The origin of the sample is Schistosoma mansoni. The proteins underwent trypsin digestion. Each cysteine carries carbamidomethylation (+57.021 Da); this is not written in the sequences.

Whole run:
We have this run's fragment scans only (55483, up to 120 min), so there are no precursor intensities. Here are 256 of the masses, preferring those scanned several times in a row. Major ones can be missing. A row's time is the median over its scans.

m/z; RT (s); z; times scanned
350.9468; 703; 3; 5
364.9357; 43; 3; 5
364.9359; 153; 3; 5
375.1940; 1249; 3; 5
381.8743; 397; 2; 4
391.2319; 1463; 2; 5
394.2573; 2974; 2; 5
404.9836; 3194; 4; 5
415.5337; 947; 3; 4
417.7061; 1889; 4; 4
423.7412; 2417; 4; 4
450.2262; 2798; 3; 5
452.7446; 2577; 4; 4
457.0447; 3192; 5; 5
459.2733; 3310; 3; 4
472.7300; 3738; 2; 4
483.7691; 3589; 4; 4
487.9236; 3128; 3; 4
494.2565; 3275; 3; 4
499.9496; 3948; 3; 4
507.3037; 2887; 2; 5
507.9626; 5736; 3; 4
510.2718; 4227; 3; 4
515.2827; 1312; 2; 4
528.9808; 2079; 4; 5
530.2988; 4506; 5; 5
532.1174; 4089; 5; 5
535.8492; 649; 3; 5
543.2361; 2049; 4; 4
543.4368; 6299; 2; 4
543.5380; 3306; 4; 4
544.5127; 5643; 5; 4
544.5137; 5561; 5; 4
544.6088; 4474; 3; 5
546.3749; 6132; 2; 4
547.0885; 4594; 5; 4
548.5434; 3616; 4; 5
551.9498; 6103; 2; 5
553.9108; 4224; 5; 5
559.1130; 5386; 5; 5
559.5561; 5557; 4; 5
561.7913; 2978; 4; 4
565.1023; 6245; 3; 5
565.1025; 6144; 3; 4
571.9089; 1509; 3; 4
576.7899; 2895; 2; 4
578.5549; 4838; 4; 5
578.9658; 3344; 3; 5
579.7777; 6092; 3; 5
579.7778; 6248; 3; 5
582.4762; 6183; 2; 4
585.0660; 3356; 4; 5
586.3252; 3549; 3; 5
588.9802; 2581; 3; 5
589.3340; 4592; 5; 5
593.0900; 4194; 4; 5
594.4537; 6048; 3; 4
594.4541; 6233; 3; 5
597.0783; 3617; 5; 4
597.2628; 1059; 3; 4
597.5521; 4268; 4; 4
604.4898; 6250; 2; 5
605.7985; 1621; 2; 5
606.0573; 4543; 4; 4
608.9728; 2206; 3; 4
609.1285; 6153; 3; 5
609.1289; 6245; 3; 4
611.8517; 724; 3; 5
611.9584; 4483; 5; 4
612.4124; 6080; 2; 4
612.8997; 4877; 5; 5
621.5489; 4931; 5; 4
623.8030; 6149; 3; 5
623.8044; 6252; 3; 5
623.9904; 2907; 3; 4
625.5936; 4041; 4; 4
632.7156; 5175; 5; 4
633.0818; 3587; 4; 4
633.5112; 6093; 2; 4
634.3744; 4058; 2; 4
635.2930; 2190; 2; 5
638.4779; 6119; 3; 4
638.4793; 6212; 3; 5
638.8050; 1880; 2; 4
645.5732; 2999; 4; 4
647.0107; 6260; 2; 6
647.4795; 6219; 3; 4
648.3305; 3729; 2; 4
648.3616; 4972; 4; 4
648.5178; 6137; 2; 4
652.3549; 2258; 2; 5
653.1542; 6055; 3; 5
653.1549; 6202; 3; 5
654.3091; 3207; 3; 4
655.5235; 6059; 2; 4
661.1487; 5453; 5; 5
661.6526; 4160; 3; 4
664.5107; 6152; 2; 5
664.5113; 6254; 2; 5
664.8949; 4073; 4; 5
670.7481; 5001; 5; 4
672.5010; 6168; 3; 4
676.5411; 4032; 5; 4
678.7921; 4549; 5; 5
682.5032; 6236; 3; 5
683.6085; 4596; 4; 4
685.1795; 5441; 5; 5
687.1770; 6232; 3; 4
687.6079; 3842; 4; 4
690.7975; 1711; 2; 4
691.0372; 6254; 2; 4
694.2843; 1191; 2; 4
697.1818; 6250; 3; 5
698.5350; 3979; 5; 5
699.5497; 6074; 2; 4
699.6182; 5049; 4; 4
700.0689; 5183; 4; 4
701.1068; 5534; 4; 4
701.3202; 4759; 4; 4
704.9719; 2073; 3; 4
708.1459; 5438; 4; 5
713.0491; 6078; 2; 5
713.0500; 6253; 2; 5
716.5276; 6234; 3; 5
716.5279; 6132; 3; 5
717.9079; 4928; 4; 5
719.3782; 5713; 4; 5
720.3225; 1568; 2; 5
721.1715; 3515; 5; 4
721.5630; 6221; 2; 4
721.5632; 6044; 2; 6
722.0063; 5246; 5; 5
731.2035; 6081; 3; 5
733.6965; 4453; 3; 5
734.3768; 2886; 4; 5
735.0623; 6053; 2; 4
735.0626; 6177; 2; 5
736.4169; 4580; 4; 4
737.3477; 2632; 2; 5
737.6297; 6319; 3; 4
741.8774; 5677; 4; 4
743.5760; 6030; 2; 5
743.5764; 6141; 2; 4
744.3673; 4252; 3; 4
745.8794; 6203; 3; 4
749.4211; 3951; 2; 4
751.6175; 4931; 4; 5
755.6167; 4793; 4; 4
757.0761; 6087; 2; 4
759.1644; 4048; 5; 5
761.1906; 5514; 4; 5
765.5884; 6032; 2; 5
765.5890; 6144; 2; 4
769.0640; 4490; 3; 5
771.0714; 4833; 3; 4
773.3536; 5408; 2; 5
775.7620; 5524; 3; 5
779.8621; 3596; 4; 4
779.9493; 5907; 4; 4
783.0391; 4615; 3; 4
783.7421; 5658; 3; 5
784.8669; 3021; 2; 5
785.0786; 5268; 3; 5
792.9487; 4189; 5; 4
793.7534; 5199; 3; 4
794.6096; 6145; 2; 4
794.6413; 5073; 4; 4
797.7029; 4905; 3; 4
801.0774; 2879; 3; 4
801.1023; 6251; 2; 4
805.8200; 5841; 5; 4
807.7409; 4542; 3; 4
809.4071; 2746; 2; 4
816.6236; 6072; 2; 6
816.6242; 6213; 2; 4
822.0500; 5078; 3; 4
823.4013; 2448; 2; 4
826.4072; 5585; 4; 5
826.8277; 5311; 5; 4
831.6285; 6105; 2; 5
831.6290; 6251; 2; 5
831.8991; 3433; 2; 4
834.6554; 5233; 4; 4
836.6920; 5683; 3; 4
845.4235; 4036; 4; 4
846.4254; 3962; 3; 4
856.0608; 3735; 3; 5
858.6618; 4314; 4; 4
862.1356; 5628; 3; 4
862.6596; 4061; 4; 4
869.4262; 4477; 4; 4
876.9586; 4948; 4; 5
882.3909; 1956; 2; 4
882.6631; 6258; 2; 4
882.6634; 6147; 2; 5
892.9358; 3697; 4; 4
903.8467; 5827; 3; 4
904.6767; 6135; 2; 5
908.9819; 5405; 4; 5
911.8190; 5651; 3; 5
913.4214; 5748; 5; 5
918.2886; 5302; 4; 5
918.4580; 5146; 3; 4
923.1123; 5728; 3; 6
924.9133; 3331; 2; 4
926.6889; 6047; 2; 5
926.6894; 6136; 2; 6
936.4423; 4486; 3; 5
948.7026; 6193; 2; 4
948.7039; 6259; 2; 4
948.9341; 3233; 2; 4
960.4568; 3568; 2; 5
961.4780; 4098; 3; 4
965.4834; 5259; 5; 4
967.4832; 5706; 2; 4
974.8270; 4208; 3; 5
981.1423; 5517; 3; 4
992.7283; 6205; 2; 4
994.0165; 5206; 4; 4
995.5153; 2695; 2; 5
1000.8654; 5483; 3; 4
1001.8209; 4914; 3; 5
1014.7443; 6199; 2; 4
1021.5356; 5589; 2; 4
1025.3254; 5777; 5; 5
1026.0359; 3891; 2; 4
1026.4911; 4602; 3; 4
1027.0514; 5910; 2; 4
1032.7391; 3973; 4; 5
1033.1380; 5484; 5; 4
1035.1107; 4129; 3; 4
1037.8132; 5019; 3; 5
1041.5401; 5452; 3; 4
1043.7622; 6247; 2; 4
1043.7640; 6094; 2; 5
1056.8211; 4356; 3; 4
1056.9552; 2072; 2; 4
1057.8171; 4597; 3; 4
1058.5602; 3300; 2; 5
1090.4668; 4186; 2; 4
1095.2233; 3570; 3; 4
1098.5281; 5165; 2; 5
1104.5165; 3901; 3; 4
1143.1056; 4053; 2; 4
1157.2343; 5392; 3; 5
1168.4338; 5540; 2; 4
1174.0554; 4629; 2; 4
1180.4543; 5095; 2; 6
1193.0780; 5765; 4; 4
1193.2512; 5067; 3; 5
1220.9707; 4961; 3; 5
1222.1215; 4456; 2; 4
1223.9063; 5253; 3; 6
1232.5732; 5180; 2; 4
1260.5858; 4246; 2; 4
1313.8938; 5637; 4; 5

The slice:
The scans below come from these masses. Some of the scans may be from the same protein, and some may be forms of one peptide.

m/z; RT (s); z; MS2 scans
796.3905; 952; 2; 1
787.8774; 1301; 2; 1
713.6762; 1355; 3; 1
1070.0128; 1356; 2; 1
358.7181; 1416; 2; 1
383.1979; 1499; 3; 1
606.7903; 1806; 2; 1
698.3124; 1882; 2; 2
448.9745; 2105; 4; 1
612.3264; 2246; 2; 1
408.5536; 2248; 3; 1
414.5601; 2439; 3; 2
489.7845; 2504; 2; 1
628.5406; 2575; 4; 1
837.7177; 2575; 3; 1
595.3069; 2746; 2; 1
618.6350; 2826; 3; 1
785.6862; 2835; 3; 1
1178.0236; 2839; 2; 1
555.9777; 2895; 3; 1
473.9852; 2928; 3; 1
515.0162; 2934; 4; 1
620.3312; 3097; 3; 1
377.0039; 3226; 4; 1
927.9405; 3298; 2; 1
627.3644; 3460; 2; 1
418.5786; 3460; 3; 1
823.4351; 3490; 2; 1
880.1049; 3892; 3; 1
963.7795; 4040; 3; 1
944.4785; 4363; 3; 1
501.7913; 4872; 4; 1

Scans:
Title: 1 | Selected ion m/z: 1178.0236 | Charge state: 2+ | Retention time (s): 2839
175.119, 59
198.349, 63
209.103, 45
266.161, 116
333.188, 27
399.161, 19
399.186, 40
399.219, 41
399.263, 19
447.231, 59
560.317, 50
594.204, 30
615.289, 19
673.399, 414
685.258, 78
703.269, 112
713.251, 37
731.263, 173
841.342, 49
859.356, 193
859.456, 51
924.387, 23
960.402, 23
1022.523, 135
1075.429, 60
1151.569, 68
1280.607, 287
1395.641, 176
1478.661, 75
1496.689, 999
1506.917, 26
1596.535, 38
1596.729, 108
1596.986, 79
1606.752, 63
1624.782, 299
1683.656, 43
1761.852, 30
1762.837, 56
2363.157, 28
Fragment annotation: y1 +R = 175.119 | y3 +SA = 333.188 | y4 +N = 447.231 | y5 +L = 560.317 | y6 +L = 673.399 | y8 +AD = 859.456 | y9 +Y = 1022.523 | y10 +E = 1151.569 | y11 +E = 1280.607 | y12 +D = 1395.641 | y13 +T = 1496.689 | y14 +K = 1624.782 | y15 +H = 1761.852 | b5 = 594.204 | b6 +H = 731.263 | b7 +K = 859.356 | b8 +T = 960.402 | b9 +D = 1075.429 | y13-H2O = 1478.661 | y14-H2O = 1606.752 | b6-H2O = 713.251 | b7-H2O = 841.342 | a6 = 703.269 | AH internal = 209.103 | HK internal = 266.161
Candidate peptides:
#1 EDYDAHKTDEEYADLLNSAR, probability 0.99
Protein: PwLAP aminopeptidase (M17 family) (A0A5K4F847)

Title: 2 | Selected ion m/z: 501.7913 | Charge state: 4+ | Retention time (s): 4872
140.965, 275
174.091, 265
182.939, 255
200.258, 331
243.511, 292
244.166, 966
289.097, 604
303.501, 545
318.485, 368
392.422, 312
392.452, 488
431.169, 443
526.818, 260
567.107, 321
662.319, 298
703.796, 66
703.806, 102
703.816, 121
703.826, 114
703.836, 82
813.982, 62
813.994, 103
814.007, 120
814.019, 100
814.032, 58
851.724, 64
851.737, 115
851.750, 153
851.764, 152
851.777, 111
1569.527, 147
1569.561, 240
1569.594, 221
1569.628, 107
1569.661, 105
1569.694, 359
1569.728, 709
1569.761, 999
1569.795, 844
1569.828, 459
Fragment annotation: y2 +PK = 244.166 | b3 +CGA = 289.097 | b5 +AA = 431.169
Candidate peptides:
#1 CGAAAVAGFFKVLNLLKPK, probability 0.60
#2 other, probability 0.40
Protein: PwLAP aminopeptidase (M17 family) (A0A5K4F847), if the peptide is right

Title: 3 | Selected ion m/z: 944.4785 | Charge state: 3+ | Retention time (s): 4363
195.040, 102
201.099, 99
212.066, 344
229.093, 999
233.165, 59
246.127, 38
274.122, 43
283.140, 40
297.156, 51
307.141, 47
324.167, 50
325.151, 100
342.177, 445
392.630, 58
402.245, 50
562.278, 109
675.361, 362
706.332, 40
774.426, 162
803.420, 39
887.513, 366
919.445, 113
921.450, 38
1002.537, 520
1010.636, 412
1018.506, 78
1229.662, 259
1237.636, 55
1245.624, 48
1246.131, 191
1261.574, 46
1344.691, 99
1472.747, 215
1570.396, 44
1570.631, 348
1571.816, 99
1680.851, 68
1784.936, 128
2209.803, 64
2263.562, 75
Fragment annotation: y3 +NLR = 402.245 | y4 +C = 562.278 | y5 +L = 675.361 | y6 +V = 774.426 | y7 +L = 887.513 | y8 +D = 1002.537 | y10 +NI = 1229.662 | y11 +D = 1344.691 | y12 +Q = 1472.747 | y13 +V = 1571.816 | y15 +NV = 1784.936 | y21(2+) = 1245.624 | b2 +NN = 229.093 | b3 +L = 342.177 | b2-NH3 = 212.066 | b3-H2O = 324.167 | b3-NH3 = 325.151 | a2 = 201.099 | IC-CO internal = 246.127 | IC internal = 274.122 | PPICTH internal = 706.332
Candidate peptides:
#1 NNLPPICTHNVVQDNIDLVLCNLR, probability 0.99
Protein: Glycogen [starch] synthase (A0A3Q0KCW2)

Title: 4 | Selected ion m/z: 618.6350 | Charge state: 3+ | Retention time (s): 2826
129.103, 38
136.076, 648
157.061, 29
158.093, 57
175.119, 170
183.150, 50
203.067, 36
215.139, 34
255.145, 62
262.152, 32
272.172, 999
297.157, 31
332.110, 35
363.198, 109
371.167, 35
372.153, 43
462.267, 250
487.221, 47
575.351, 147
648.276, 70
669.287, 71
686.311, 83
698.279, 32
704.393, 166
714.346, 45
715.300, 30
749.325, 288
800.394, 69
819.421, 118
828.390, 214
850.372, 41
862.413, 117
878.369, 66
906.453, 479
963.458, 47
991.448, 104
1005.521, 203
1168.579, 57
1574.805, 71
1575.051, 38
Fragment annotation: y1 +R = 175.119 | y2 +S = 262.152 | y3 +T = 363.198 | y4 +V = 462.267 | y5 +I = 575.351 | y6 +E = 704.393 | y7 +D = 819.421 | y8 +S = 906.453 | y9 +V = 1005.521 | y10 +Y = 1168.579 | b7 = 686.311 | y1-NH3 = 158.093 | b3-H2O = 297.157 | b7-NH3 = 669.287 | SD internal = 203.067 | SDE internal = 332.110 | GENA internal = 372.153 | imm. Y = 136.076
Candidate peptides:
#1 NSIGENAYVSDEIVTSR, probability 0.99
Protein: PwLAP aminopeptidase (M17 family) (A0A5K4F847)

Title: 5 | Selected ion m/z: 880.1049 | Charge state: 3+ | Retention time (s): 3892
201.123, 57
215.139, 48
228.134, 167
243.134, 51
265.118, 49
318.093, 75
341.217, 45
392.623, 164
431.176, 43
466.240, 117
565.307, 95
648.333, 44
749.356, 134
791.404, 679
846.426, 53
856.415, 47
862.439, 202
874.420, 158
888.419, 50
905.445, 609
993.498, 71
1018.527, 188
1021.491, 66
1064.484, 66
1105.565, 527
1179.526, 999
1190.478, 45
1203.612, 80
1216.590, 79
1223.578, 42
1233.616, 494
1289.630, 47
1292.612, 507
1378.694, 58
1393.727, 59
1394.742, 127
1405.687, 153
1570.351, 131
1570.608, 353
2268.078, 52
Fragment annotation: y3 +YQR = 466.240 | y4 +V = 565.307 | y6 +PE = 791.404 | y7 +N = 905.445 | y8 +I = 1018.527 | y9 +S = 1105.565 | y10 +Q = 1233.616 | b6 = 749.356 | b7 +I = 862.439 | b9 +SD = 1064.484 | b10 +D = 1179.526 | b11 +L = 1292.612 | b12 +I = 1405.687 | y7-NH3 = 888.419 | y10-NH3 = 1216.590 | y17-NH3(2+) = 993.498 | b21-H2O(2+) = 1223.578 | precursor-NH3(3+) = 874.420 | SL internal = 201.123 | IN internal = 228.134 | SDD internal = 318.093 | ISDD internal = 431.176
Candidate peptides:
#1 YNRDSLISDDLIQSINPEVYQR, probability 0.99
Protein: Glycogen [starch] synthase (A0A3Q0KCW2)

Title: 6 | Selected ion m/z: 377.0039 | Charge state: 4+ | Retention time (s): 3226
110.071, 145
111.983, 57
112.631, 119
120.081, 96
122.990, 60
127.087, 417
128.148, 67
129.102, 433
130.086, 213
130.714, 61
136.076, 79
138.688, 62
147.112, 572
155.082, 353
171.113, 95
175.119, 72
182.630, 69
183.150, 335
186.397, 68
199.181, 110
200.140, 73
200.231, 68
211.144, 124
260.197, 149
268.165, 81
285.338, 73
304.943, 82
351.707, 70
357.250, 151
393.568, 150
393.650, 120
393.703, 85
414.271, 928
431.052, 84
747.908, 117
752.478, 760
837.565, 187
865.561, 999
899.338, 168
Fragment annotation: y1 +K = 147.112 | y2 +L = 260.197 | y3 +P = 357.250 | y4 +G = 414.271 | b2 +IG = 171.113 | b7 = 752.478 | b8 +L = 865.561 | y1-H2O = 129.102 | y1-NH3 = 130.086 | a8 = 837.565 | GP-CO internal = 127.087 | GP internal = 155.082 | PL-CO internal = 183.150 | PL internal = 211.144 | LGP internal = 268.165
Candidate peptides:
#1 IGSKRPLLLLGPLK, probability 0.99
Protein: PwLAP aminopeptidase (M17 family) (A0A5K4F847)

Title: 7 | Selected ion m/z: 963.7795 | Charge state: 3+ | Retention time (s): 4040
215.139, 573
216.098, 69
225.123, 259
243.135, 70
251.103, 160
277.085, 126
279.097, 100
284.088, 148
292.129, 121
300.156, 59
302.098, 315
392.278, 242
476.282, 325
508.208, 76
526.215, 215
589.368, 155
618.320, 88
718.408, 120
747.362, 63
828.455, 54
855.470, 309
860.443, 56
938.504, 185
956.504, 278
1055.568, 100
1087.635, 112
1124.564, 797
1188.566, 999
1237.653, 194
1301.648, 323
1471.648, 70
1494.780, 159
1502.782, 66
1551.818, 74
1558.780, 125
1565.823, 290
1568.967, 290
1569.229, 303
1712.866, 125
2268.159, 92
Fragment annotation: y4 = 476.282 | y5 +I = 589.368 | y6 +E = 718.408 | y7 +H = 855.470 | y10 +GEM(+15.99) = 1188.566 | y11 +L = 1301.648 | y14 +GSL = 1558.780 | b2 +EL = 243.135 | b3 +G = 300.156 | y8-CH4SO = 938.504 | y10-CH4SO = 1124.564 | y11-CH4SO = 1237.653 | y14-CH4SO = 1494.780 | y15-CH4SO = 1565.823 | b2-H2O = 225.123 | b5-H2O = 526.215 | a2 = 215.139 | AGS internal = 216.098 | DY-CO internal = 251.103 | EM(+15.99) internal = 277.085 | DY internal = 279.097 | GED-H2O internal = 284.088 | YQ internal = 292.129 | GED internal = 302.098
Candidate peptides:
#1 ELGEDYDYQFAGSLLGEM(+15.99)HEISTLR, probability 0.90
Protein: PwLAP aminopeptidase (M17 family) (A0A5K4F847)

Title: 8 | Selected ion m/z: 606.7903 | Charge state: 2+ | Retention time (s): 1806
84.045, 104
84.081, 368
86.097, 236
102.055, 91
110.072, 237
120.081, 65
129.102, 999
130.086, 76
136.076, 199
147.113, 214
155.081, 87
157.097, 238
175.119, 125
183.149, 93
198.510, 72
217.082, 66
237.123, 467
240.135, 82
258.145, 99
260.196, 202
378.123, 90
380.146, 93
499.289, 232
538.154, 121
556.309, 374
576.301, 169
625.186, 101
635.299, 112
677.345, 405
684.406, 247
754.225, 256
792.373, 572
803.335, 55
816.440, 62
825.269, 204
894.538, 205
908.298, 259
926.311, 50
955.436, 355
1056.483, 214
Fragment annotation: y1 +K = 147.113 | y2 +L = 260.196 | y6 = 576.301 | y7 +T = 677.345 | y8 +D = 792.373 | y9 +Y = 955.436 | y10 +T = 1056.483 | b2 +GV = 157.097 | b3 +T = 258.145 | y1-NH3 = 130.086 | b3-H2O = 240.135 | a2 = 129.102 | DT internal = 217.082 | TYD internal = 380.146 | imm. K-NH3 = 84.081 | imm. L/I = 86.097 | imm. Y = 136.076
Candidate peptides:
#1 GVTYDTGGSDLK, probability 0.99
Protein: PwLAP aminopeptidase (M17 family) (A0A5K4F847)

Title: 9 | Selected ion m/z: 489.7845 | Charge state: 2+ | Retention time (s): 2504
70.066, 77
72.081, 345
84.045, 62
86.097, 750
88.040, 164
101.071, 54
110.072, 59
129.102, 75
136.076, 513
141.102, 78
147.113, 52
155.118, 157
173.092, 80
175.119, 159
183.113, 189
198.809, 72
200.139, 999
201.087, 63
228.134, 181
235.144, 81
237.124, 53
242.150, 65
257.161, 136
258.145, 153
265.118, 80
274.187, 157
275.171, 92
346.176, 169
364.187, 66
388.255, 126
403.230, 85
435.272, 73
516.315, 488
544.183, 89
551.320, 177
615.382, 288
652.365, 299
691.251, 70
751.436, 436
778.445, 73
Fragment annotation: y1 +K = 147.113 | y2 +Q = 275.171 | y3 +L = 388.255 | y4 +Y = 551.320 | y5 +T = 652.365 | y6 +V = 751.436 | b2 +NI = 228.134 | y1-H2O = 129.102 | y2-H2O = 257.161 | y2-NH3 = 258.145 | a2 = 200.139 | TY-CO internal = 237.124 | LQ internal = 242.150 | TY internal = 265.118 | VTY-H2O internal = 346.176 | VTY internal = 364.187 | imm. V = 72.081 | imm. Q-NH3 = 84.045 | imm. L/I = 86.097 | imm. Q = 101.071 | imm. Y = 136.076
Candidate peptides:
#1 NIVTYLQK, probability 0.99
Protein: PwLAP aminopeptidase (M17 family) (A0A5K4F847)
Apparently also in the isolation window: EAYVLEVR, charge 2, m/z 489.77; its peaks: y1 = 175.119 | b2 = 201.087 | y2 = 274.187 | y3 = 403.230 | y4 = 516.315 | y5 = 615.382 | y6 = 778.445

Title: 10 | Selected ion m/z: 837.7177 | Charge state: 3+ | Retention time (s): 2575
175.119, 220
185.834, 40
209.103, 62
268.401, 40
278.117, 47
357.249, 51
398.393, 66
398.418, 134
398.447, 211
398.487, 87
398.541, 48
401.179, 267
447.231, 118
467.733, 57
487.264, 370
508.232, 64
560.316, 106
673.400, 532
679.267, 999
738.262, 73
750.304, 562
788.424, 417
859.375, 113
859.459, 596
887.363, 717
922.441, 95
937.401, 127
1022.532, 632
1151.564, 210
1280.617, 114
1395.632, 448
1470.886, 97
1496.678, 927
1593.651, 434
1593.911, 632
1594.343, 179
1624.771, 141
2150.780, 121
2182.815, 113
Compared with scan 1, this peptide measures about 156.10 Da heavier. The peaks in common include that scan's y6, y8, y9, y10, y11, y12, y13 and y14. Shifted by that mass: scan 1's b5 to 750.304 (b6 here), b6 to 887.363 (b7 here).
Fragment annotation: y1 +R = 175.119 | y4 +NSA = 447.231 | y5 +L = 560.316 | y6 +L = 673.400 | y7 +D = 788.424 | y8 +A = 859.459 | y9 +Y = 1022.532 | y10 +E = 1151.564 | y11 +E = 1280.617 | y12 +D = 1395.632 | y13 +T = 1496.678 | y14 +K = 1624.771 | b3 +RED = 401.179 | b5 +YD = 679.267 | b6 +A = 750.304 | b7 +H = 887.363 | b8(2+) +K = 508.232 | AH internal = 209.103
Candidate peptides:
#1 REDYDAHKTDEEYADLLNSAR, probability 0.99
Protein: PwLAP aminopeptidase (M17 family) (A0A5K4F847)

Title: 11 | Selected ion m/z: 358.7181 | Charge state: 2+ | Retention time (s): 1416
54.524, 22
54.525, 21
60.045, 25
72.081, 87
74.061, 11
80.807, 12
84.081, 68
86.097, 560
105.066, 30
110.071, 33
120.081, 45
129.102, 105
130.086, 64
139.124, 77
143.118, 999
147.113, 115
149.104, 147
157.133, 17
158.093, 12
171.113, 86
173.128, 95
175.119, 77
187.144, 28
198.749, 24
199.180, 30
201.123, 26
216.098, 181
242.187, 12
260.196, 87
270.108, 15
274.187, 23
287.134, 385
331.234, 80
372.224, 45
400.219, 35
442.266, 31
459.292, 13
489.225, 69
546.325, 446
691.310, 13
Fragment annotation: y1 +K = 147.113 | y2 +I = 260.196 | y3 +A = 331.234 | y4 +Q = 459.292 | y5 +S = 546.325 | b2 +GI = 171.113 | y1-H2O = 129.102 | y1-NH3 = 130.086 | y2-H2O = 242.187 | y4-NH3 = 442.266 | a2 = 143.118 | IS-CO internal = 173.128 | IS internal = 201.123 | SQ internal = 216.098 | SQA internal = 287.134 | ISQA internal = 400.219 | imm. S = 60.045 | imm. K-NH3 = 84.081 | imm. L/I = 86.097
Candidate peptides:
#1 GISQAIK, probability 0.99
Protein: PwLAP aminopeptidase (M17 family) (A0A5K4F847)

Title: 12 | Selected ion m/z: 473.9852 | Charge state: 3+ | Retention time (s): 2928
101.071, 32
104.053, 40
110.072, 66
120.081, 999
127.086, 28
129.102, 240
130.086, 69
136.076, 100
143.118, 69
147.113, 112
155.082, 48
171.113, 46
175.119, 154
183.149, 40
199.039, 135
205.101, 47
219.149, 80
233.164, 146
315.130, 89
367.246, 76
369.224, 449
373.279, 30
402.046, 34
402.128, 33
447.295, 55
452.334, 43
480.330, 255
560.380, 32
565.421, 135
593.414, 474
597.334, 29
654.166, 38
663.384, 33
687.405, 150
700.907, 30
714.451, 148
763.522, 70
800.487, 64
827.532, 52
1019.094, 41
Fragment annotation: y1 +K = 147.113 | y4 +KTA = 447.295 | y5 +L = 560.380 | y7 +GP = 714.451 | y8 +L = 827.532 | b3 +RPL = 367.246 | b4 +L = 480.330 | b5 +L = 593.414 | b7 +LG = 763.522 | y1-H2O = 129.102 | y1-NH3 = 130.086 | b3-H2O(2+) = 175.119 | a4 = 452.334 | a5 = 565.421
Candidate peptides:
#1 RPLLLLGPLKTAK, probability 0.99
Protein: PwLAP aminopeptidase (M17 family) (A0A5K4F847)

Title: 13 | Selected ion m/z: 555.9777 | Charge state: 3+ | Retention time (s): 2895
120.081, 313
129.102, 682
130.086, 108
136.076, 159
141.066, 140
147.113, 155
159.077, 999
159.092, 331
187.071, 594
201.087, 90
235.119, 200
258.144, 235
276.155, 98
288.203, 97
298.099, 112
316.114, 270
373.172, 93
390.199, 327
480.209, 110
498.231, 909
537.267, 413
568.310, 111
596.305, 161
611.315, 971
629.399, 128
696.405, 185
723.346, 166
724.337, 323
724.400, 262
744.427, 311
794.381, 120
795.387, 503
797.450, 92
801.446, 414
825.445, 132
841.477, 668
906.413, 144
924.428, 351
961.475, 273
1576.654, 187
Fragment annotation: y1 +K = 147.113 | y6 = 629.399 | y7 +N(+0.98) = 744.427 | y8 +P = 841.477 | b4 = 498.231 | b5 +I = 611.315 | b6 +I = 724.400 | b7 +T = 825.445 | y1-H2O = 129.102 | y1-NH3 = 130.086 | a6 = 696.405 | a7 = 797.450 | PN(+0.98)GLNV internal = 596.305
Candidate peptides:
#1 REPDIITPN(+0.98)GLNVVK, probability 0.98
Protein: Glycogen [starch] synthase (A0A3Q0KCW2)

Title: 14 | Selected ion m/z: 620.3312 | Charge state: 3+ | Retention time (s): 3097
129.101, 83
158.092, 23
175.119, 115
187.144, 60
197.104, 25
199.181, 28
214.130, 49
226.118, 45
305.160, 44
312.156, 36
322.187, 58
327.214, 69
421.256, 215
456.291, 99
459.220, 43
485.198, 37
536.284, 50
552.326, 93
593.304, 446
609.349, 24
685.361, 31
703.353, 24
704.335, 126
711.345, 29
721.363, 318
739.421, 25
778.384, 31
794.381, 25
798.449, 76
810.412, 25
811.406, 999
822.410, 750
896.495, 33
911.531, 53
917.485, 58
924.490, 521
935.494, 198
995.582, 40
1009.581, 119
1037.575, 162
Fragment annotation: y1 +R = 175.119 | y2 +F = 322.187 | y3 +V = 421.256 | y4 +D = 536.284 | y5 +G = 593.304 | y6 +Q = 721.363 | y7 +T = 822.410 | y8 +L = 935.494 | b2 +GR = 214.130 | b3 +I = 327.214 | b5 +PQ = 552.326 | b6 +G = 609.349 | b8 +SD = 811.406 | b9 +L = 924.490 | b10 +L = 1037.575 | y1-NH3 = 158.092 | y2-NH3 = 305.160 | y6-H2O = 703.353 | y6-NH3 = 704.335 | y8-H2O = 917.485 | b2-NH3 = 197.104 | b8-NH3 = 794.381 | a9 = 896.495 | a10 = 1009.581 | PQ internal = 226.118 | PQGSD internal = 485.198
Candidate peptides:
#1 GRIPQGSDLLTQGDVFR, probability 0.99
Protein: Glycogen [starch] synthase (A0A3Q0KCW2)
Apparently also in the isolation window: DTIIINDPALR, charge 2, m/z 620.85; its peaks: y4 = 456.291 | y6 = 685.361 | y7 = 798.449 | y8 = 911.531

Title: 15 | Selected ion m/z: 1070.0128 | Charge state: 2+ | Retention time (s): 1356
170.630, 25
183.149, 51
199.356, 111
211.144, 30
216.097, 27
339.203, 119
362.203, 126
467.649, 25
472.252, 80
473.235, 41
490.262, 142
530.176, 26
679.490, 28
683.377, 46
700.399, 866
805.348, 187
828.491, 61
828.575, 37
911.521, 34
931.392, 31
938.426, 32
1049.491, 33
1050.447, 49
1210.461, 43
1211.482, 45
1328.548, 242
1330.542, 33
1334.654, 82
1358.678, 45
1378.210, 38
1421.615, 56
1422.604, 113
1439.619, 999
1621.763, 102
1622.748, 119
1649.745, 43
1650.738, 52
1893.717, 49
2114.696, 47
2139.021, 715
Fragment annotation: y3 +SQK = 362.203 | y4 +Q = 490.262 | y6 +PI = 700.399 | y7 +K = 828.491 | y12 = 1334.654 | b6 = 805.348 | b9 +GST = 1050.447 | b12 +CTK = 1439.619 | b14 +PI = 1649.745 | y4-H2O = 472.252 | y4-NH3 = 473.235 | y6-NH3 = 683.377 | y8-H2O = 911.521 | b8-H2O = 931.392 | b12-H2O = 1421.615 | b12-NH3 = 1422.604 | a14 = 1621.763 | precursor = 2139.021 | PI-CO internal = 183.149 | PI internal = 211.144 | QS internal = 216.097 | PIQ internal = 339.203 | b14 iso1 = 1650.738
Candidate peptides:
#1 EFDRQEGSTCTKPIQSQK, probability 0.90
Protein: PwLAP aminopeptidase (M17 family) (A0A5K4F847)

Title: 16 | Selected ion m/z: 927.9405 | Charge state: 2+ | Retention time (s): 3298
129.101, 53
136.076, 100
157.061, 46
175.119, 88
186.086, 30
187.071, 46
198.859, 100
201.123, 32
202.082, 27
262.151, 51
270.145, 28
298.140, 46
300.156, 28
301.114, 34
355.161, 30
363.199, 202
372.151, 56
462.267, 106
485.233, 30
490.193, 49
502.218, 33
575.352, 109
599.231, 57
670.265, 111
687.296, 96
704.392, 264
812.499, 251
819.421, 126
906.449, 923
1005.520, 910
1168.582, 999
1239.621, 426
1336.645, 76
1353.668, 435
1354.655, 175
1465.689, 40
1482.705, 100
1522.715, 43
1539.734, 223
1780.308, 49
Compared with scan 4, this peptide measures about 0.98 Da heavier. Recurring here: scan 4's y3, y4, y5, y6, y7, y8, y9 and y10. Shifted by that mass: that scan's b7 to 687.296.
Fragment annotation: y1 +R = 175.119 | y2 +S = 262.151 | y3 +T = 363.199 | y4 +V = 462.267 | y5 +I = 575.352 | y6 +E = 704.392 | y7 +D = 819.421 | y8 +S = 906.449 | y9 +V = 1005.520 | y10 +Y = 1168.582 | y11 +A = 1239.621 | y12 +N = 1353.668 | y13 +E = 1482.705 | y14 +G = 1539.734 | b5 = 502.218 | b7 +NA = 687.296 | y12-NH3 = 1336.645 | y13-NH3 = 1465.689 | y14-NH3 = 1522.715 | b3-H2O = 298.140 | b4-H2O = 355.161 | b6-NH3 = 599.231 | b7-NH3 = 670.265 | NA internal = 186.086 | GE internal = 187.071 | SI internal = 201.123 | IGE internal = 300.156 | GEN internal = 301.114 | GENA internal = 372.151 | imm. Y = 136.076
Candidate peptides:
#1 N(+0.98)SIGENAYVSDEIVTSR, probability 0.65
#2 other, probability 0.35
Protein: PwLAP aminopeptidase (M17 family) (A0A5K4F847), if the peptide is right

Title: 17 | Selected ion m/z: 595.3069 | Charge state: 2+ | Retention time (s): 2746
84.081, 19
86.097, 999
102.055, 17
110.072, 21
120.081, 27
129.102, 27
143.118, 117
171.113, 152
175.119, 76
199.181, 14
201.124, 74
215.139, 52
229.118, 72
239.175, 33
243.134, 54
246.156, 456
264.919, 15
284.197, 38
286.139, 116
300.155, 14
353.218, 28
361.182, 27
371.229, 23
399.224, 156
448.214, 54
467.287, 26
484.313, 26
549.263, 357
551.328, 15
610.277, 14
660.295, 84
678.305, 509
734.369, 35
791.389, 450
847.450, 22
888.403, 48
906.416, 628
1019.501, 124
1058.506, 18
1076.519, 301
Fragment annotation: y1 +R = 175.119 | y2 +A = 246.156 | y3 +D = 361.182 | y4 +S = 448.214 | y5 +T = 549.263 | y6 +E = 678.305 | y7 +L = 791.389 | y8 +D = 906.416 | y9 +L = 1019.501 | y10 +G = 1076.519 | b2 +LG = 171.113 | b3 +L = 284.197 | b4 +D = 399.224 | y6-H2O = 660.295 | y8-H2O = 888.403 | y10-H2O = 1058.506 | a2 = 143.118 | a4 = 371.229 | LD-CO internal = 201.124 | LE-CO internal = 215.139 | LD internal = 229.118 | LE internal = 243.134 | GLD internal = 286.139 | imm. L/I = 86.097 | imm. E = 102.055
Candidate peptides:
#1 LGLDLETSDAR, probability 0.99
Protein: Putative tropomodulin (G4VJX4)

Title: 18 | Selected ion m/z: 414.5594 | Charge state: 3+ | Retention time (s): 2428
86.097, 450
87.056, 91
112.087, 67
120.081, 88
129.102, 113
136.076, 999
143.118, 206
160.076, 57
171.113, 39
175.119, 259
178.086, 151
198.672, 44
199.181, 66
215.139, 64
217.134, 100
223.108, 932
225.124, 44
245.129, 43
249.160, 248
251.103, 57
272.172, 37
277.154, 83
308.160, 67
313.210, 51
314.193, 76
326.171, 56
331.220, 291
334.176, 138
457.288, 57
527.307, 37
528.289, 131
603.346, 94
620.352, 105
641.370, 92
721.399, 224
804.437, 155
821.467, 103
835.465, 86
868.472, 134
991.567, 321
Fragment annotation: y1 +R = 175.119 | y2 +R = 331.220 | y6 = 821.467 | y8 +GI = 991.567 | b2 +SY = 251.103 | y2-H2O = 313.210 | y2-NH3 = 314.193 | y4-H2O = 527.307 | y4-NH3 = 528.289 | y5-NH3 = 641.370 | y6-NH3 = 804.437 | a2 = 223.108 | GI-CO internal = 143.118 | GI internal = 171.113 | YGI internal = 334.176 | imm. L/I = 86.097 | imm. R-NH3 = 112.087 | imm. Y = 136.076
Candidate peptides:
#1 SYGIYIVDRR, probability 0.90
Protein: Glycogen [starch] synthase (A0A3Q0KCW2)
Apparently also in the isolation window: YLPFTYGKPR, charge 3, m/z 414.56; its peaks: y2 = 272.172 | b2 = 277.154 | y4 = 457.288 | y5 = 620.352 | y6 = 721.399 | y7 = 868.472

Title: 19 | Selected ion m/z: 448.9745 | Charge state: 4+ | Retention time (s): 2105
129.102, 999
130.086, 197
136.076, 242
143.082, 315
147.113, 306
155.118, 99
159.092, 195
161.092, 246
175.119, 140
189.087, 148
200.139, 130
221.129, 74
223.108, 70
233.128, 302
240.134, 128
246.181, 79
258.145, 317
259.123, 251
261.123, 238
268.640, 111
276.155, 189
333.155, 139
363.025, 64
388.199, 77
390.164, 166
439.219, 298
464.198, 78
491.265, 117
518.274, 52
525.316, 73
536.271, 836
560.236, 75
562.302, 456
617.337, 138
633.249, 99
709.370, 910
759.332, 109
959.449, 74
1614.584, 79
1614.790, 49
Fragment annotation: y1 +K = 147.113 | y2 +E = 276.155 | y3 +Y = 439.219 | y4 +P = 536.271 | y4(2+) = 268.640 | b2 +AK = 200.139 | y1-H2O = 129.102 | y1-NH3 = 130.086 | y2-H2O = 258.145 | PYE internal = 390.164 | imm. Y = 136.076 | imm. W = 159.092
Candidate peptides:
#1 AKAEKDWEEAVPYEK, probability 0.90
Protein: Putative tropomodulin (G4VJX4)

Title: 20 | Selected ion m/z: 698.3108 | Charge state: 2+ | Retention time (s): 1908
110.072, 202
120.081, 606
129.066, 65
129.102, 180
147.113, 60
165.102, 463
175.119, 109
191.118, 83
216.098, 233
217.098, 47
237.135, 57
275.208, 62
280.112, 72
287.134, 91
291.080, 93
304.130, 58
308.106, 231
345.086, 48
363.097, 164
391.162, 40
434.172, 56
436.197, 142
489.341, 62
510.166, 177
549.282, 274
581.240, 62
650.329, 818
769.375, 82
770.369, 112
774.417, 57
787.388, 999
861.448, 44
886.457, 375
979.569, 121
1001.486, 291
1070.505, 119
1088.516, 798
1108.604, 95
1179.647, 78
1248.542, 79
Fragment annotation: y1 +R = 175.119 | y3 +TC = 436.197 | y4 +L = 549.282 | y5 +T = 650.329 | y6 +H = 787.388 | y7 +V = 886.457 | y8 +D = 1001.486 | y9 +S = 1088.516 | y10 +C = 1248.542 | b2 +FC = 308.106 | b4 +SD = 510.166 | y6-H2O = 769.375 | y6-NH3 = 770.369 | y9-H2O = 1070.505 | a2 = 280.112 | VH internal = 237.135 | CSD-H2O internal = 345.086 | CSD internal = 363.097 | imm. H = 110.072 | imm. F = 120.081
Candidate peptides:
#1 FCSDVHTLTCR, probability 0.99
Protein: PwLAP aminopeptidase (M17 family) (A0A5K4F847)

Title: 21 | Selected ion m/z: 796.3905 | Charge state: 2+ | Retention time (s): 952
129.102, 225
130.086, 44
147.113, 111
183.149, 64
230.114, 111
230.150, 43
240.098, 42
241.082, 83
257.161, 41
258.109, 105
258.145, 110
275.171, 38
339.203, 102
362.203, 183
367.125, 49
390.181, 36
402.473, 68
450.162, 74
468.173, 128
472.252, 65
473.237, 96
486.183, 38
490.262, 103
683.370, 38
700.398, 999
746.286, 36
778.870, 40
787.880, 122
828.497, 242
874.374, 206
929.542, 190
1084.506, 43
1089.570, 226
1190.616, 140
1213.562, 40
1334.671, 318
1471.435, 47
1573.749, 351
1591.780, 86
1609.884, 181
Compared with scan 15, this peptide measures about 547.24 Da lighter. The peaks in common include that scan's y3, y4, y6, y7 and y12. Shifted by that mass: that scan's b6 to 258.109 (b2 here).
Fragment annotation: y1 +K = 147.113 | y2 +Q = 275.171 | y3 +S = 362.203 | y4 +Q = 490.262 | y6 +PI = 700.398 | y7 +K = 828.497 | y8 +T = 929.542 | y9 +C = 1089.570 | y10 +T = 1190.616 | y12 +GS = 1334.671 | b2 +QE = 258.109 | y1-H2O = 129.102 | y1-NH3 = 130.086 | y2-H2O = 257.161 | y2-NH3 = 258.145 | y4-H2O = 472.252 | y4-NH3 = 473.237 | y6-NH3 = 683.370 | b2-H2O = 240.098 | b2-NH3 = 241.082 | b5-NH3 = 486.183 | b8-H2O = 874.374 | b10-H2O = 1084.506 | b11-NH3 = 1213.562 | a2 = 230.114 | precursor-NH3(2+) = 787.880 | precursor = 1591.780 | TK internal = 230.150 | PIQ internal = 339.203 | CTK internal = 390.181 | STCT internal = 450.162
Candidate peptides:
#1 QEGSTCTKPIQSQK, probability 0.99
Protein: PwLAP aminopeptidase (M17 family) (A0A5K4F847)

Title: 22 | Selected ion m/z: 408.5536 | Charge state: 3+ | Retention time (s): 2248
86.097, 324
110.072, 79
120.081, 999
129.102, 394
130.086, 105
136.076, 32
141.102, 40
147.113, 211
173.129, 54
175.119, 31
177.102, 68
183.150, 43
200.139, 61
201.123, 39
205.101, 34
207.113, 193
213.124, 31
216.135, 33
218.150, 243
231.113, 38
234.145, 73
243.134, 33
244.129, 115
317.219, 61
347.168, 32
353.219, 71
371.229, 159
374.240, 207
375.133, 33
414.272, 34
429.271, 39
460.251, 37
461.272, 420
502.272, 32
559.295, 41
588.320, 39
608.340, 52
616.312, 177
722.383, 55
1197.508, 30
Fragment annotation: y1 +K = 147.113 | y2 +A = 218.150 | y3 +V = 317.219 | y4 +G = 374.240 | y5 +S = 461.272 | y6 +F = 608.340 | y8 +GG = 722.383 | b3 +KLE = 371.229 | b4 +M = 502.272 | b5 +G = 559.295 | b6 +G = 616.312 | y1-H2O = 129.102 | y1-NH3 = 130.086 | y2-H2O = 200.139 | y2-NH3 = 201.123 | b3-H2O = 353.219 | a6 = 588.320 | LE internal = 243.134 | SGV internal = 244.129 | EMGG internal = 375.133 | imm. L/I = 86.097 | imm. F = 120.081
Candidate peptides:
#1 KLEMGGFSGVAK, probability 0.99
Protein: Putative tropomodulin (G4VJX4)

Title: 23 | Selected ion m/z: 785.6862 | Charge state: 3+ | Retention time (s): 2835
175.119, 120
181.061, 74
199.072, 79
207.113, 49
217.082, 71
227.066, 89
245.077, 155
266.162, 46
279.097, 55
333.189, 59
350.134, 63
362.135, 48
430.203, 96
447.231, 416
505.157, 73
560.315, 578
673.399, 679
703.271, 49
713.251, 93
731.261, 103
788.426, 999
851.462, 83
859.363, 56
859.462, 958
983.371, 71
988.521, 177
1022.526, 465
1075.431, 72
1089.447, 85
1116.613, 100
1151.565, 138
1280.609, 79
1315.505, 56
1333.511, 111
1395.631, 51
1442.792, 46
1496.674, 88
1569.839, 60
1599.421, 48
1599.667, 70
The same neutral mass as scan 1, at another charge and at about the same time. Recurring here: scan 1's y5, y6, y8, y9, y10, y11, y12 and y13.
Fragment annotation: y1 +R = 175.119 | y3 +SA = 333.189 | y4 +N = 447.231 | y5 +L = 560.315 | y6 +L = 673.399 | y7 +D = 788.426 | y8 +A = 859.462 | y9 +Y = 1022.526 | y10 +E = 1151.565 | y11 +E = 1280.609 | y12 +D = 1395.631 | y13 +T = 1496.674 | b2 +ED = 245.077 | b6 = 731.261 | b7 +K = 859.363 | b9 +TD = 1075.431 | b11 +EE = 1333.511 | y4-NH3 = 430.203 | b2-H2O = 227.066 | b4-H2O = 505.157 | b6-H2O = 713.251 | b11-H2O = 1315.505 | a2 = 217.082 | a6 = 703.271 | HK internal = 266.162 | DY internal = 279.097 | YDA internal = 350.134
Candidate peptides:
#1 EDYDAHKTDEEYADLLNSAR, probability 0.99
Protein: PwLAP aminopeptidase (M17 family) (A0A5K4F847)

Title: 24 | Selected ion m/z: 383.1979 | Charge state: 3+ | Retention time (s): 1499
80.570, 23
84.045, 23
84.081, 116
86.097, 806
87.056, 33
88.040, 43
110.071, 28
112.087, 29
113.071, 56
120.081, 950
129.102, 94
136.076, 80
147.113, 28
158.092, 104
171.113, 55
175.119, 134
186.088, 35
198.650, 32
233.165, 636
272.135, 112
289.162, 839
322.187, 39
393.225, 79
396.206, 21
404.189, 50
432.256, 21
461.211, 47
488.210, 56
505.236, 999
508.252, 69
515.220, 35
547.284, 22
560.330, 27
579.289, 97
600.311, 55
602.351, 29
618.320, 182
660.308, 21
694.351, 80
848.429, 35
Fragment annotation: y1 +K = 147.113 | y3 +RE = 432.256 | y4 +D = 547.284 | y5 +F = 694.351 | y6(2+) +P = 396.206 | y7 +G = 848.429 | y1-H2O = 129.102 | a2 = 171.113 | imm. E-H2O = 84.045 | imm. K-NH3 = 84.081 | imm. D = 88.040 | imm. R-NH3 = 112.087 | imm. F = 120.081
Candidate peptides:
#1 TPTGPFDREK, probability 0.99
Protein: Putative tropomodulin (G4VJX4)

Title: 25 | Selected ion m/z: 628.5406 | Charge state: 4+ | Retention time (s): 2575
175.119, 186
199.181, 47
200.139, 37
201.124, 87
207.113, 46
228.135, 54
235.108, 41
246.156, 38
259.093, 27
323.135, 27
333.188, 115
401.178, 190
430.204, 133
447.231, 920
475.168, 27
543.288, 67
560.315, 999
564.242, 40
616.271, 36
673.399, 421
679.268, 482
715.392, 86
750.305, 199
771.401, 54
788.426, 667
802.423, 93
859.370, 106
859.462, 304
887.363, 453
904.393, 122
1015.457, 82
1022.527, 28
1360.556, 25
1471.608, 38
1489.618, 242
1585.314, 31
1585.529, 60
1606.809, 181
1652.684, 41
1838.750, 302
The same neutral mass as scan 10, in a different charge state and at about the same time. The peaks in common include that scan's b7, y1, y4, y5, y6, y7, y8 and y9.
Fragment annotation: y1 +R = 175.119 | y2 +A = 246.156 | y3 +S = 333.188 | y4 +N = 447.231 | y5 +L = 560.315 | y6 +L = 673.399 | y7 +D = 788.426 | y8 +A = 859.462 | y9 +Y = 1022.527 | b3 +RED = 401.178 | b4 +Y = 564.242 | b5 +D = 679.268 | b6 +A = 750.305 | b7 +H = 887.363 | b8 +K = 1015.457 | b10(2+) +TD = 616.271 | b12 +EE = 1489.618 | b13 +Y = 1652.684 | b15 +AD = 1838.750 | y4-NH3 = 430.204 | y5-NH3 = 543.288 | y7-NH3 = 771.401 | b12-H2O = 1471.608 | a7 = 859.370 | LN-CO internal = 200.139 | YA-CO internal = 207.113 | LN internal = 228.135 | YA internal = 235.108 | EE internal = 259.093 | TDEE internal = 475.168
Candidate peptides:
#1 REDYDAHKTDEEYADLLNSAR, probability 0.99
Protein: PwLAP aminopeptidase (M17 family) (A0A5K4F847)

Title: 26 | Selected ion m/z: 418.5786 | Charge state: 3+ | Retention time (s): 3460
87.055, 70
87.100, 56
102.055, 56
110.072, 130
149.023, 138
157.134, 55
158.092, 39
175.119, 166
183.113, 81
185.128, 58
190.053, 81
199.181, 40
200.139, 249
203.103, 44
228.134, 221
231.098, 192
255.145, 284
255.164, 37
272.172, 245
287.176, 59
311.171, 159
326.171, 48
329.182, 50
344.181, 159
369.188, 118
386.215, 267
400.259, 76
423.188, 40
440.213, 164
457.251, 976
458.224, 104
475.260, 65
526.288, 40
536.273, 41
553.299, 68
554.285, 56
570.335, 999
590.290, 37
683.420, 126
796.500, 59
Fragment annotation: y1 +R = 175.119 | y2 +P = 272.172 | y3 +N = 386.215 | y4 +A = 457.251 | y5 +L = 570.335 | y6 +I = 683.420 | y7 +L = 796.500 | b2 +NL = 228.134 | b3 +T = 329.182 | b4 +E = 458.224 | y1-NH3 = 158.092 | y2-NH3 = 255.145 | y3-NH3 = 369.188 | b3-H2O = 311.171 | b4-H2O = 440.213 | b5-H2O = 553.299 | b5-NH3 = 554.285 | a1 = 87.055 | a2 = 200.139 | LA-CO internal = 157.134 | LA internal = 185.128 | TE-CO internal = 203.103 | TE internal = 231.098 | LTE-H2O internal = 326.171 | LTE internal = 344.181 | imm. E = 102.055
Candidate peptides:
#1 NLTELILANPR, probability 0.99
Protein: Putative tropomodulin (G4VJX4)

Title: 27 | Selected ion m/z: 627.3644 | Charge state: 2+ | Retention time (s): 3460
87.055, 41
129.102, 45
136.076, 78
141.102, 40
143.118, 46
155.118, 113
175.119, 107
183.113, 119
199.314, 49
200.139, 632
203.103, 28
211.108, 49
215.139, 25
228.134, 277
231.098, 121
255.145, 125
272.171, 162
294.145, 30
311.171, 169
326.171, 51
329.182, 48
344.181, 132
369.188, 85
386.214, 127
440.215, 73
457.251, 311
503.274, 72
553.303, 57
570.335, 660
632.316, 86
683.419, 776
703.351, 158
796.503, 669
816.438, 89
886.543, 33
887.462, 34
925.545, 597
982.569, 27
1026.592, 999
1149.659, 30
Same neutral mass as scan 26, in a different charge state and at about the same time. The peaks in common include scan 26's b3, y1, y2, y3, y4, y5, y6 and y7.
Fragment annotation: y1 +R = 175.119 | y2 +P = 272.171 | y3 +N = 386.214 | y4 +A = 457.251 | y5 +L = 570.335 | y6 +I = 683.419 | y7 +L = 796.503 | y8 +E = 925.545 | y9 +T = 1026.592 | b2 +NL = 228.134 | b3 +T = 329.182 | y2-NH3 = 255.145 | y3-NH3 = 369.188 | b2-NH3 = 211.108 | b3-H2O = 311.171 | b4-H2O = 440.215 | b5-H2O = 553.303 | a1 = 87.055 | a2 = 200.139 | TE-CO internal = 203.103 | LT internal = 215.139 | TE internal = 231.098 | LTE-H2O internal = 326.171 | LTE internal = 344.181
Candidate peptides:
#1 NLTELILANPR, probability 0.99
Protein: Putative tropomodulin (G4VJX4)
Apparently also in the isolation window: AVCM(+15.99)LSNTTAIAEAWAR, charge 3, m/z 627.64; its peaks: y4 = 503.274 | y5 = 632.316 | y6 = 703.351 | y7 = 816.438

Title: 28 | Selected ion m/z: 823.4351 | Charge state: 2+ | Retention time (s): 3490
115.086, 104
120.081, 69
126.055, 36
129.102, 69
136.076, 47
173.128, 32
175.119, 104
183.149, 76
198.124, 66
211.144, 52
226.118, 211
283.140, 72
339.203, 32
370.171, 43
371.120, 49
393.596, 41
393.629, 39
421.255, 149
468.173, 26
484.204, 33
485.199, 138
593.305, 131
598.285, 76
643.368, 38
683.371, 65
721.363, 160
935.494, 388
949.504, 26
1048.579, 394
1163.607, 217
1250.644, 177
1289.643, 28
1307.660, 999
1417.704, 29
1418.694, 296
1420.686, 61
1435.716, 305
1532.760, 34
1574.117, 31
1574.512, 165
Compared with scan 14, the neutral mass is about 213.12 Da lighter. The peaks in common include that scan's y1, y3, y5, y6 and y8. Moved by the same mass: that scan's b5 to 339.203 (b3 here), b8 to 598.285 (b6 here).
Fragment annotation: y1 +R = 175.119 | y3 +VF = 421.255 | y5 +GD = 593.305 | y6 +Q = 721.363 | y8 +LT = 935.494 | y9 +L = 1048.579 | y10 +D = 1163.607 | y11 +S = 1250.644 | y12 +G = 1307.660 | y13 +Q = 1435.716 | y14 +P = 1532.760 | b2 +IP = 211.144 | b3 +Q = 339.203 | b6 +GSD = 598.285 | y12-H2O = 1289.643 | y13-H2O = 1417.704 | y13-NH3 = 1418.694 | a2 = 183.149 | PQ-CO internal = 198.124 | PQ internal = 226.118 | PQG internal = 283.140 | PQGS internal = 370.171 | PQGSD internal = 485.199 | imm. F = 120.081
Candidate peptides:
#1 IPQGSDLLTQGDVFR, probability 0.99
Protein: Glycogen [starch] synthase (A0A3Q0KCW2)

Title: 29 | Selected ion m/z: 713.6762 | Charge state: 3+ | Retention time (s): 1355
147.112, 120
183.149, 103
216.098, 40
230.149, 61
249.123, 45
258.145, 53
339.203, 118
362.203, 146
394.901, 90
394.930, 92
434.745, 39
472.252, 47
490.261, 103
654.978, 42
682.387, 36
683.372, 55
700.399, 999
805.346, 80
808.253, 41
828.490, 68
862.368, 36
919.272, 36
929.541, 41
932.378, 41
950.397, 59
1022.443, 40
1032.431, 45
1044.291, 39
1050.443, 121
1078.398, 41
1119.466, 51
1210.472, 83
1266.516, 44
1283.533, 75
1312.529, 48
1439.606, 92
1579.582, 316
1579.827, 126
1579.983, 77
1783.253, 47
The same neutral mass as scan 15, in a different charge state and at about the same time. The peaks in common include scan 15's b6, b9, b12, y3, y4, y6 and y7.
Fragment annotation: y1 +K = 147.112 | y3 +SQ = 362.203 | y4 +Q = 490.261 | y6 +PI = 700.399 | y7 +K = 828.490 | y8 +T = 929.541 | b6 = 805.346 | b7 +G = 862.368 | b9 +ST = 1050.443 | b10 +C = 1210.472 | b12 +TK = 1439.606 | y2-NH3 = 258.145 | y4-H2O = 472.252 | y6-H2O = 682.387 | y6-NH3 = 683.372 | b8-NH3 = 932.378 | b9-H2O = 1032.431 | a2 = 249.123 | QS internal = 216.098 | TK internal = 230.149 | PIQ internal = 339.203
Candidate peptides:
#1 EFDRQEGSTCTKPIQSQK, probability 0.99
Protein: PwLAP aminopeptidase (M17 family) (A0A5K4F847)

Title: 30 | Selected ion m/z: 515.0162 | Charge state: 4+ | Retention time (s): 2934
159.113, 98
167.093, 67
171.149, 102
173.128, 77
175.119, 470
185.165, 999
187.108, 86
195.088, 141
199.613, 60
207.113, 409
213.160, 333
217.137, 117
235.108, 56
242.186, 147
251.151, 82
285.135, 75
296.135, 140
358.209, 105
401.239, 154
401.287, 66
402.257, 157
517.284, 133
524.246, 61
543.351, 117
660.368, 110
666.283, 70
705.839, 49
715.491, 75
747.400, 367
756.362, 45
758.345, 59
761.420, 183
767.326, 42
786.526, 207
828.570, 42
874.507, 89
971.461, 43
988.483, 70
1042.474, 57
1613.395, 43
Fragment annotation: y1 +R = 175.119 | y3 +AR = 402.257 | y4 +D = 517.284 | y8 = 988.483 | y12(2+) = 705.839 | y13(2+) +T = 756.362 | b2 +LV = 213.160 | y8-NH3 = 971.461 | a2 = 185.165 | TGH internal = 296.135
Candidate peptides:
#1 LVVSFTGHLDQDIDDARR, probability 0.90
Protein: PwLAP aminopeptidase (M17 family) (A0A5K4F847)

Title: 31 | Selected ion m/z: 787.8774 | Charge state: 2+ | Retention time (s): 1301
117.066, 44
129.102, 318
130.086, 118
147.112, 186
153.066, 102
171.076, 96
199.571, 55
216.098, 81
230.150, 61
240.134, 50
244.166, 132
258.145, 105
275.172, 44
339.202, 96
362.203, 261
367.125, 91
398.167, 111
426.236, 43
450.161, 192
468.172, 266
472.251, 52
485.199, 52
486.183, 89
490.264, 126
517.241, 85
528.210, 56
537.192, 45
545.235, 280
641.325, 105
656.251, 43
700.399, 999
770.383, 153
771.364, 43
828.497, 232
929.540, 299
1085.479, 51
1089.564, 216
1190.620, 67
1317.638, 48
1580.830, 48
Against scan 21, the neutral mass is about 17.03 Da lighter. Recurring here: scan 21's y2, y3, y4, y6, y7, y8, y9 and y10.
Fragment annotation: y1 +K = 147.112 | y2 +Q = 275.172 | y3 +S = 362.203 | y4 +Q = 490.264 | y6 +PI = 700.399 | y7 +K = 828.497 | y8 +T = 929.540 | y9 +C = 1089.564 | y10 +T = 1190.620 | b5 = 486.183 | b10 = 1085.479 | y1-H2O = 129.102 | y1-NH3 = 130.086 | y2-NH3 = 258.145 | y4-H2O = 472.251 | y12-NH3 = 1317.638 | b4-H2O = 367.125 | b5-H2O = 468.172 | QS internal = 216.098 | TK internal = 230.150 | PIQ internal = 339.202 | PIQS internal = 426.236
Candidate peptides:
#1 (-17.03)-QEGSTCTKPIQSQK, probability 0.99
Protein: PwLAP aminopeptidase (M17 family) (A0A5K4F847)

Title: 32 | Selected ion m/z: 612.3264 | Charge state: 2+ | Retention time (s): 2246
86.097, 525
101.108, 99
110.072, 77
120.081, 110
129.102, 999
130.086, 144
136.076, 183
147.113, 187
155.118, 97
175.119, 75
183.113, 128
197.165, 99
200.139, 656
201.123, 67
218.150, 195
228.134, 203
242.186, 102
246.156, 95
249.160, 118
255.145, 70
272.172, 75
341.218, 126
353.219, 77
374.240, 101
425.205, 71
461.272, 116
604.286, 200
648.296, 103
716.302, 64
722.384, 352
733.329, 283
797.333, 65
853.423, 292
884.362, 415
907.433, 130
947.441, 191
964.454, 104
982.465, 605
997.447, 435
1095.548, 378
Same neutral mass as scan 22, at another charge and at about the same time. The peaks in common include that scan's y1, y2, y4, y5 and y8.
Fragment annotation: y1 +K = 147.113 | y2 +A = 218.150 | y4 +GV = 374.240 | y5 +S = 461.272 | y8 +GGF = 722.384 | y9 +M = 853.423 | y10 +E = 982.465 | y11 +L = 1095.548 | b2 +KL = 242.186 | b9 = 907.433 | y1-H2O = 129.102 | y1-NH3 = 130.086 | y2-H2O = 200.139 | y2-NH3 = 201.123 | y10-H2O = 964.454 | b3-H2O = 353.219 | a1 = 101.108 | GVA internal = 228.134 | imm. L/I = 86.097 | imm. F = 120.081
Candidate peptides:
#1 KLEMGGFSGVAK, probability 0.99
Protein: Putative tropomodulin (G4VJX4)

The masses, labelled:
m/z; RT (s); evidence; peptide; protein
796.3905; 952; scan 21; QEGSTCTKPIQSQK; PwLAP aminopeptidase (M17 family) (A0A5K4F847)
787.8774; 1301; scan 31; (-17.03)-QEGSTCTKPIQSQK; PwLAP aminopeptidase (M17 family) (A0A5K4F847)
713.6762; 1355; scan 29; EFDRQEGSTCTKPIQSQK; PwLAP aminopeptidase (M17 family) (A0A5K4F847)
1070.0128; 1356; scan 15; EFDRQEGSTCTKPIQSQK; PwLAP aminopeptidase (M17 family) (A0A5K4F847)
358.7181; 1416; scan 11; GISQAIK; PwLAP aminopeptidase (M17 family) (A0A5K4F847)
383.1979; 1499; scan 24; TPTGPFDREK; Putative tropomodulin (G4VJX4)
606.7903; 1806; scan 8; GVTYDTGGSDLK; PwLAP aminopeptidase (M17 family) (A0A5K4F847)
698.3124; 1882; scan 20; FCSDVHTLTCR; PwLAP aminopeptidase (M17 family) (A0A5K4F847)
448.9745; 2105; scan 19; AKAEKDWEEAVPYEK; Putative tropomodulin (G4VJX4)
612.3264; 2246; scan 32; KLEMGGFSGVAK; Putative tropomodulin (G4VJX4)
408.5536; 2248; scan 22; KLEMGGFSGVAK; Putative tropomodulin (G4VJX4)
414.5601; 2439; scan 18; SYGIYIVDRR; Glycogen [starch] synthase (A0A3Q0KCW2)
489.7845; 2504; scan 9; NIVTYLQK; PwLAP aminopeptidase (M17 family) (A0A5K4F847)
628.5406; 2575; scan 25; REDYDAHKTDEEYADLLNSAR; PwLAP aminopeptidase (M17 family) (A0A5K4F847)
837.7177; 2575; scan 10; REDYDAHKTDEEYADLLNSAR; PwLAP aminopeptidase (M17 family) (A0A5K4F847)
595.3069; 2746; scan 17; LGLDLETSDAR; Putative tropomodulin (G4VJX4)
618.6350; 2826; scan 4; NSIGENAYVSDEIVTSR; PwLAP aminopeptidase (M17 family) (A0A5K4F847)
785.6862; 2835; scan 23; EDYDAHKTDEEYADLLNSAR; PwLAP aminopeptidase (M17 family) (A0A5K4F847)
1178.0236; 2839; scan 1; EDYDAHKTDEEYADLLNSAR; PwLAP aminopeptidase (M17 family) (A0A5K4F847)
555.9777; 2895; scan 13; REPDIITPN(+0.98)GLNVVK; Glycogen [starch] synthase (A0A3Q0KCW2)
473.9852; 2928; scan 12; RPLLLLGPLKTAK; PwLAP aminopeptidase (M17 family) (A0A5K4F847)
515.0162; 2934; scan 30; LVVSFTGHLDQDIDDARR; PwLAP aminopeptidase (M17 family) (A0A5K4F847)
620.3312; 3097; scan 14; GRIPQGSDLLTQGDVFR; Glycogen [starch] synthase (A0A3Q0KCW2)
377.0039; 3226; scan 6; IGSKRPLLLLGPLK; PwLAP aminopeptidase (M17 family) (A0A5K4F847)
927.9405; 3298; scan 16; N(+0.98)SIGENAYVSDEIVTSR (uncertain); PwLAP aminopeptidase (M17 family) (A0A5K4F847), if the peptide is right
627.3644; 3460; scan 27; NLTELILANPR; Putative tropomodulin (G4VJX4)
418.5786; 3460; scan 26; NLTELILANPR; Putative tropomodulin (G4VJX4)
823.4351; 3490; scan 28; IPQGSDLLTQGDVFR; Glycogen [starch] synthase (A0A3Q0KCW2)
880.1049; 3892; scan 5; YNRDSLISDDLIQSINPEVYQR; Glycogen [starch] synthase (A0A3Q0KCW2)
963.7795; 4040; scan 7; ELGEDYDYQFAGSLLGEM(+15.99)HEISTLR; PwLAP aminopeptidase (M17 family) (A0A5K4F847)
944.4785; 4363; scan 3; NNLPPICTHNVVQDNIDLVLCNLR; Glycogen [starch] synthase (A0A3Q0KCW2)
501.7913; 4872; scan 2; CGAAAVAGFFKVLNLLKPK (uncertain); PwLAP aminopeptidase (M17 family) (A0A5K4F847), if the peptide is right

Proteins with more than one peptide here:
- Scans 1, 4, 6, 7, 8, 9, 10, 11, 12, 15, 20, 21, 23, 25, 29, 30 and 31: 13 peptides of PwLAP aminopeptidase (M17 family) (A0A5K4F847). These scans cover residues 84-94, 101-118, 126-149, 181-198, 246-253, 316-327, 371-387 and 453-498 of its 575 residues. Scans 2 and 16 may belong here too.
- Scans 3, 5, 13, 14, 18 and 28: 6 peptides of Glycogen [starch] synthase (A0A3Q0KCW2). These scans cover residues 13-34, 285-299, 424-440, 451-474 and 560-569 of its 713 residues.
- Scans 17, 19, 22, 24, 26, 27 and 32: 5 peptides of Putative tropomodulin (G4VJX4). These scans cover residues 58-67, 76-90, 162-173, 310-320 and 324-334 of its 357 residues.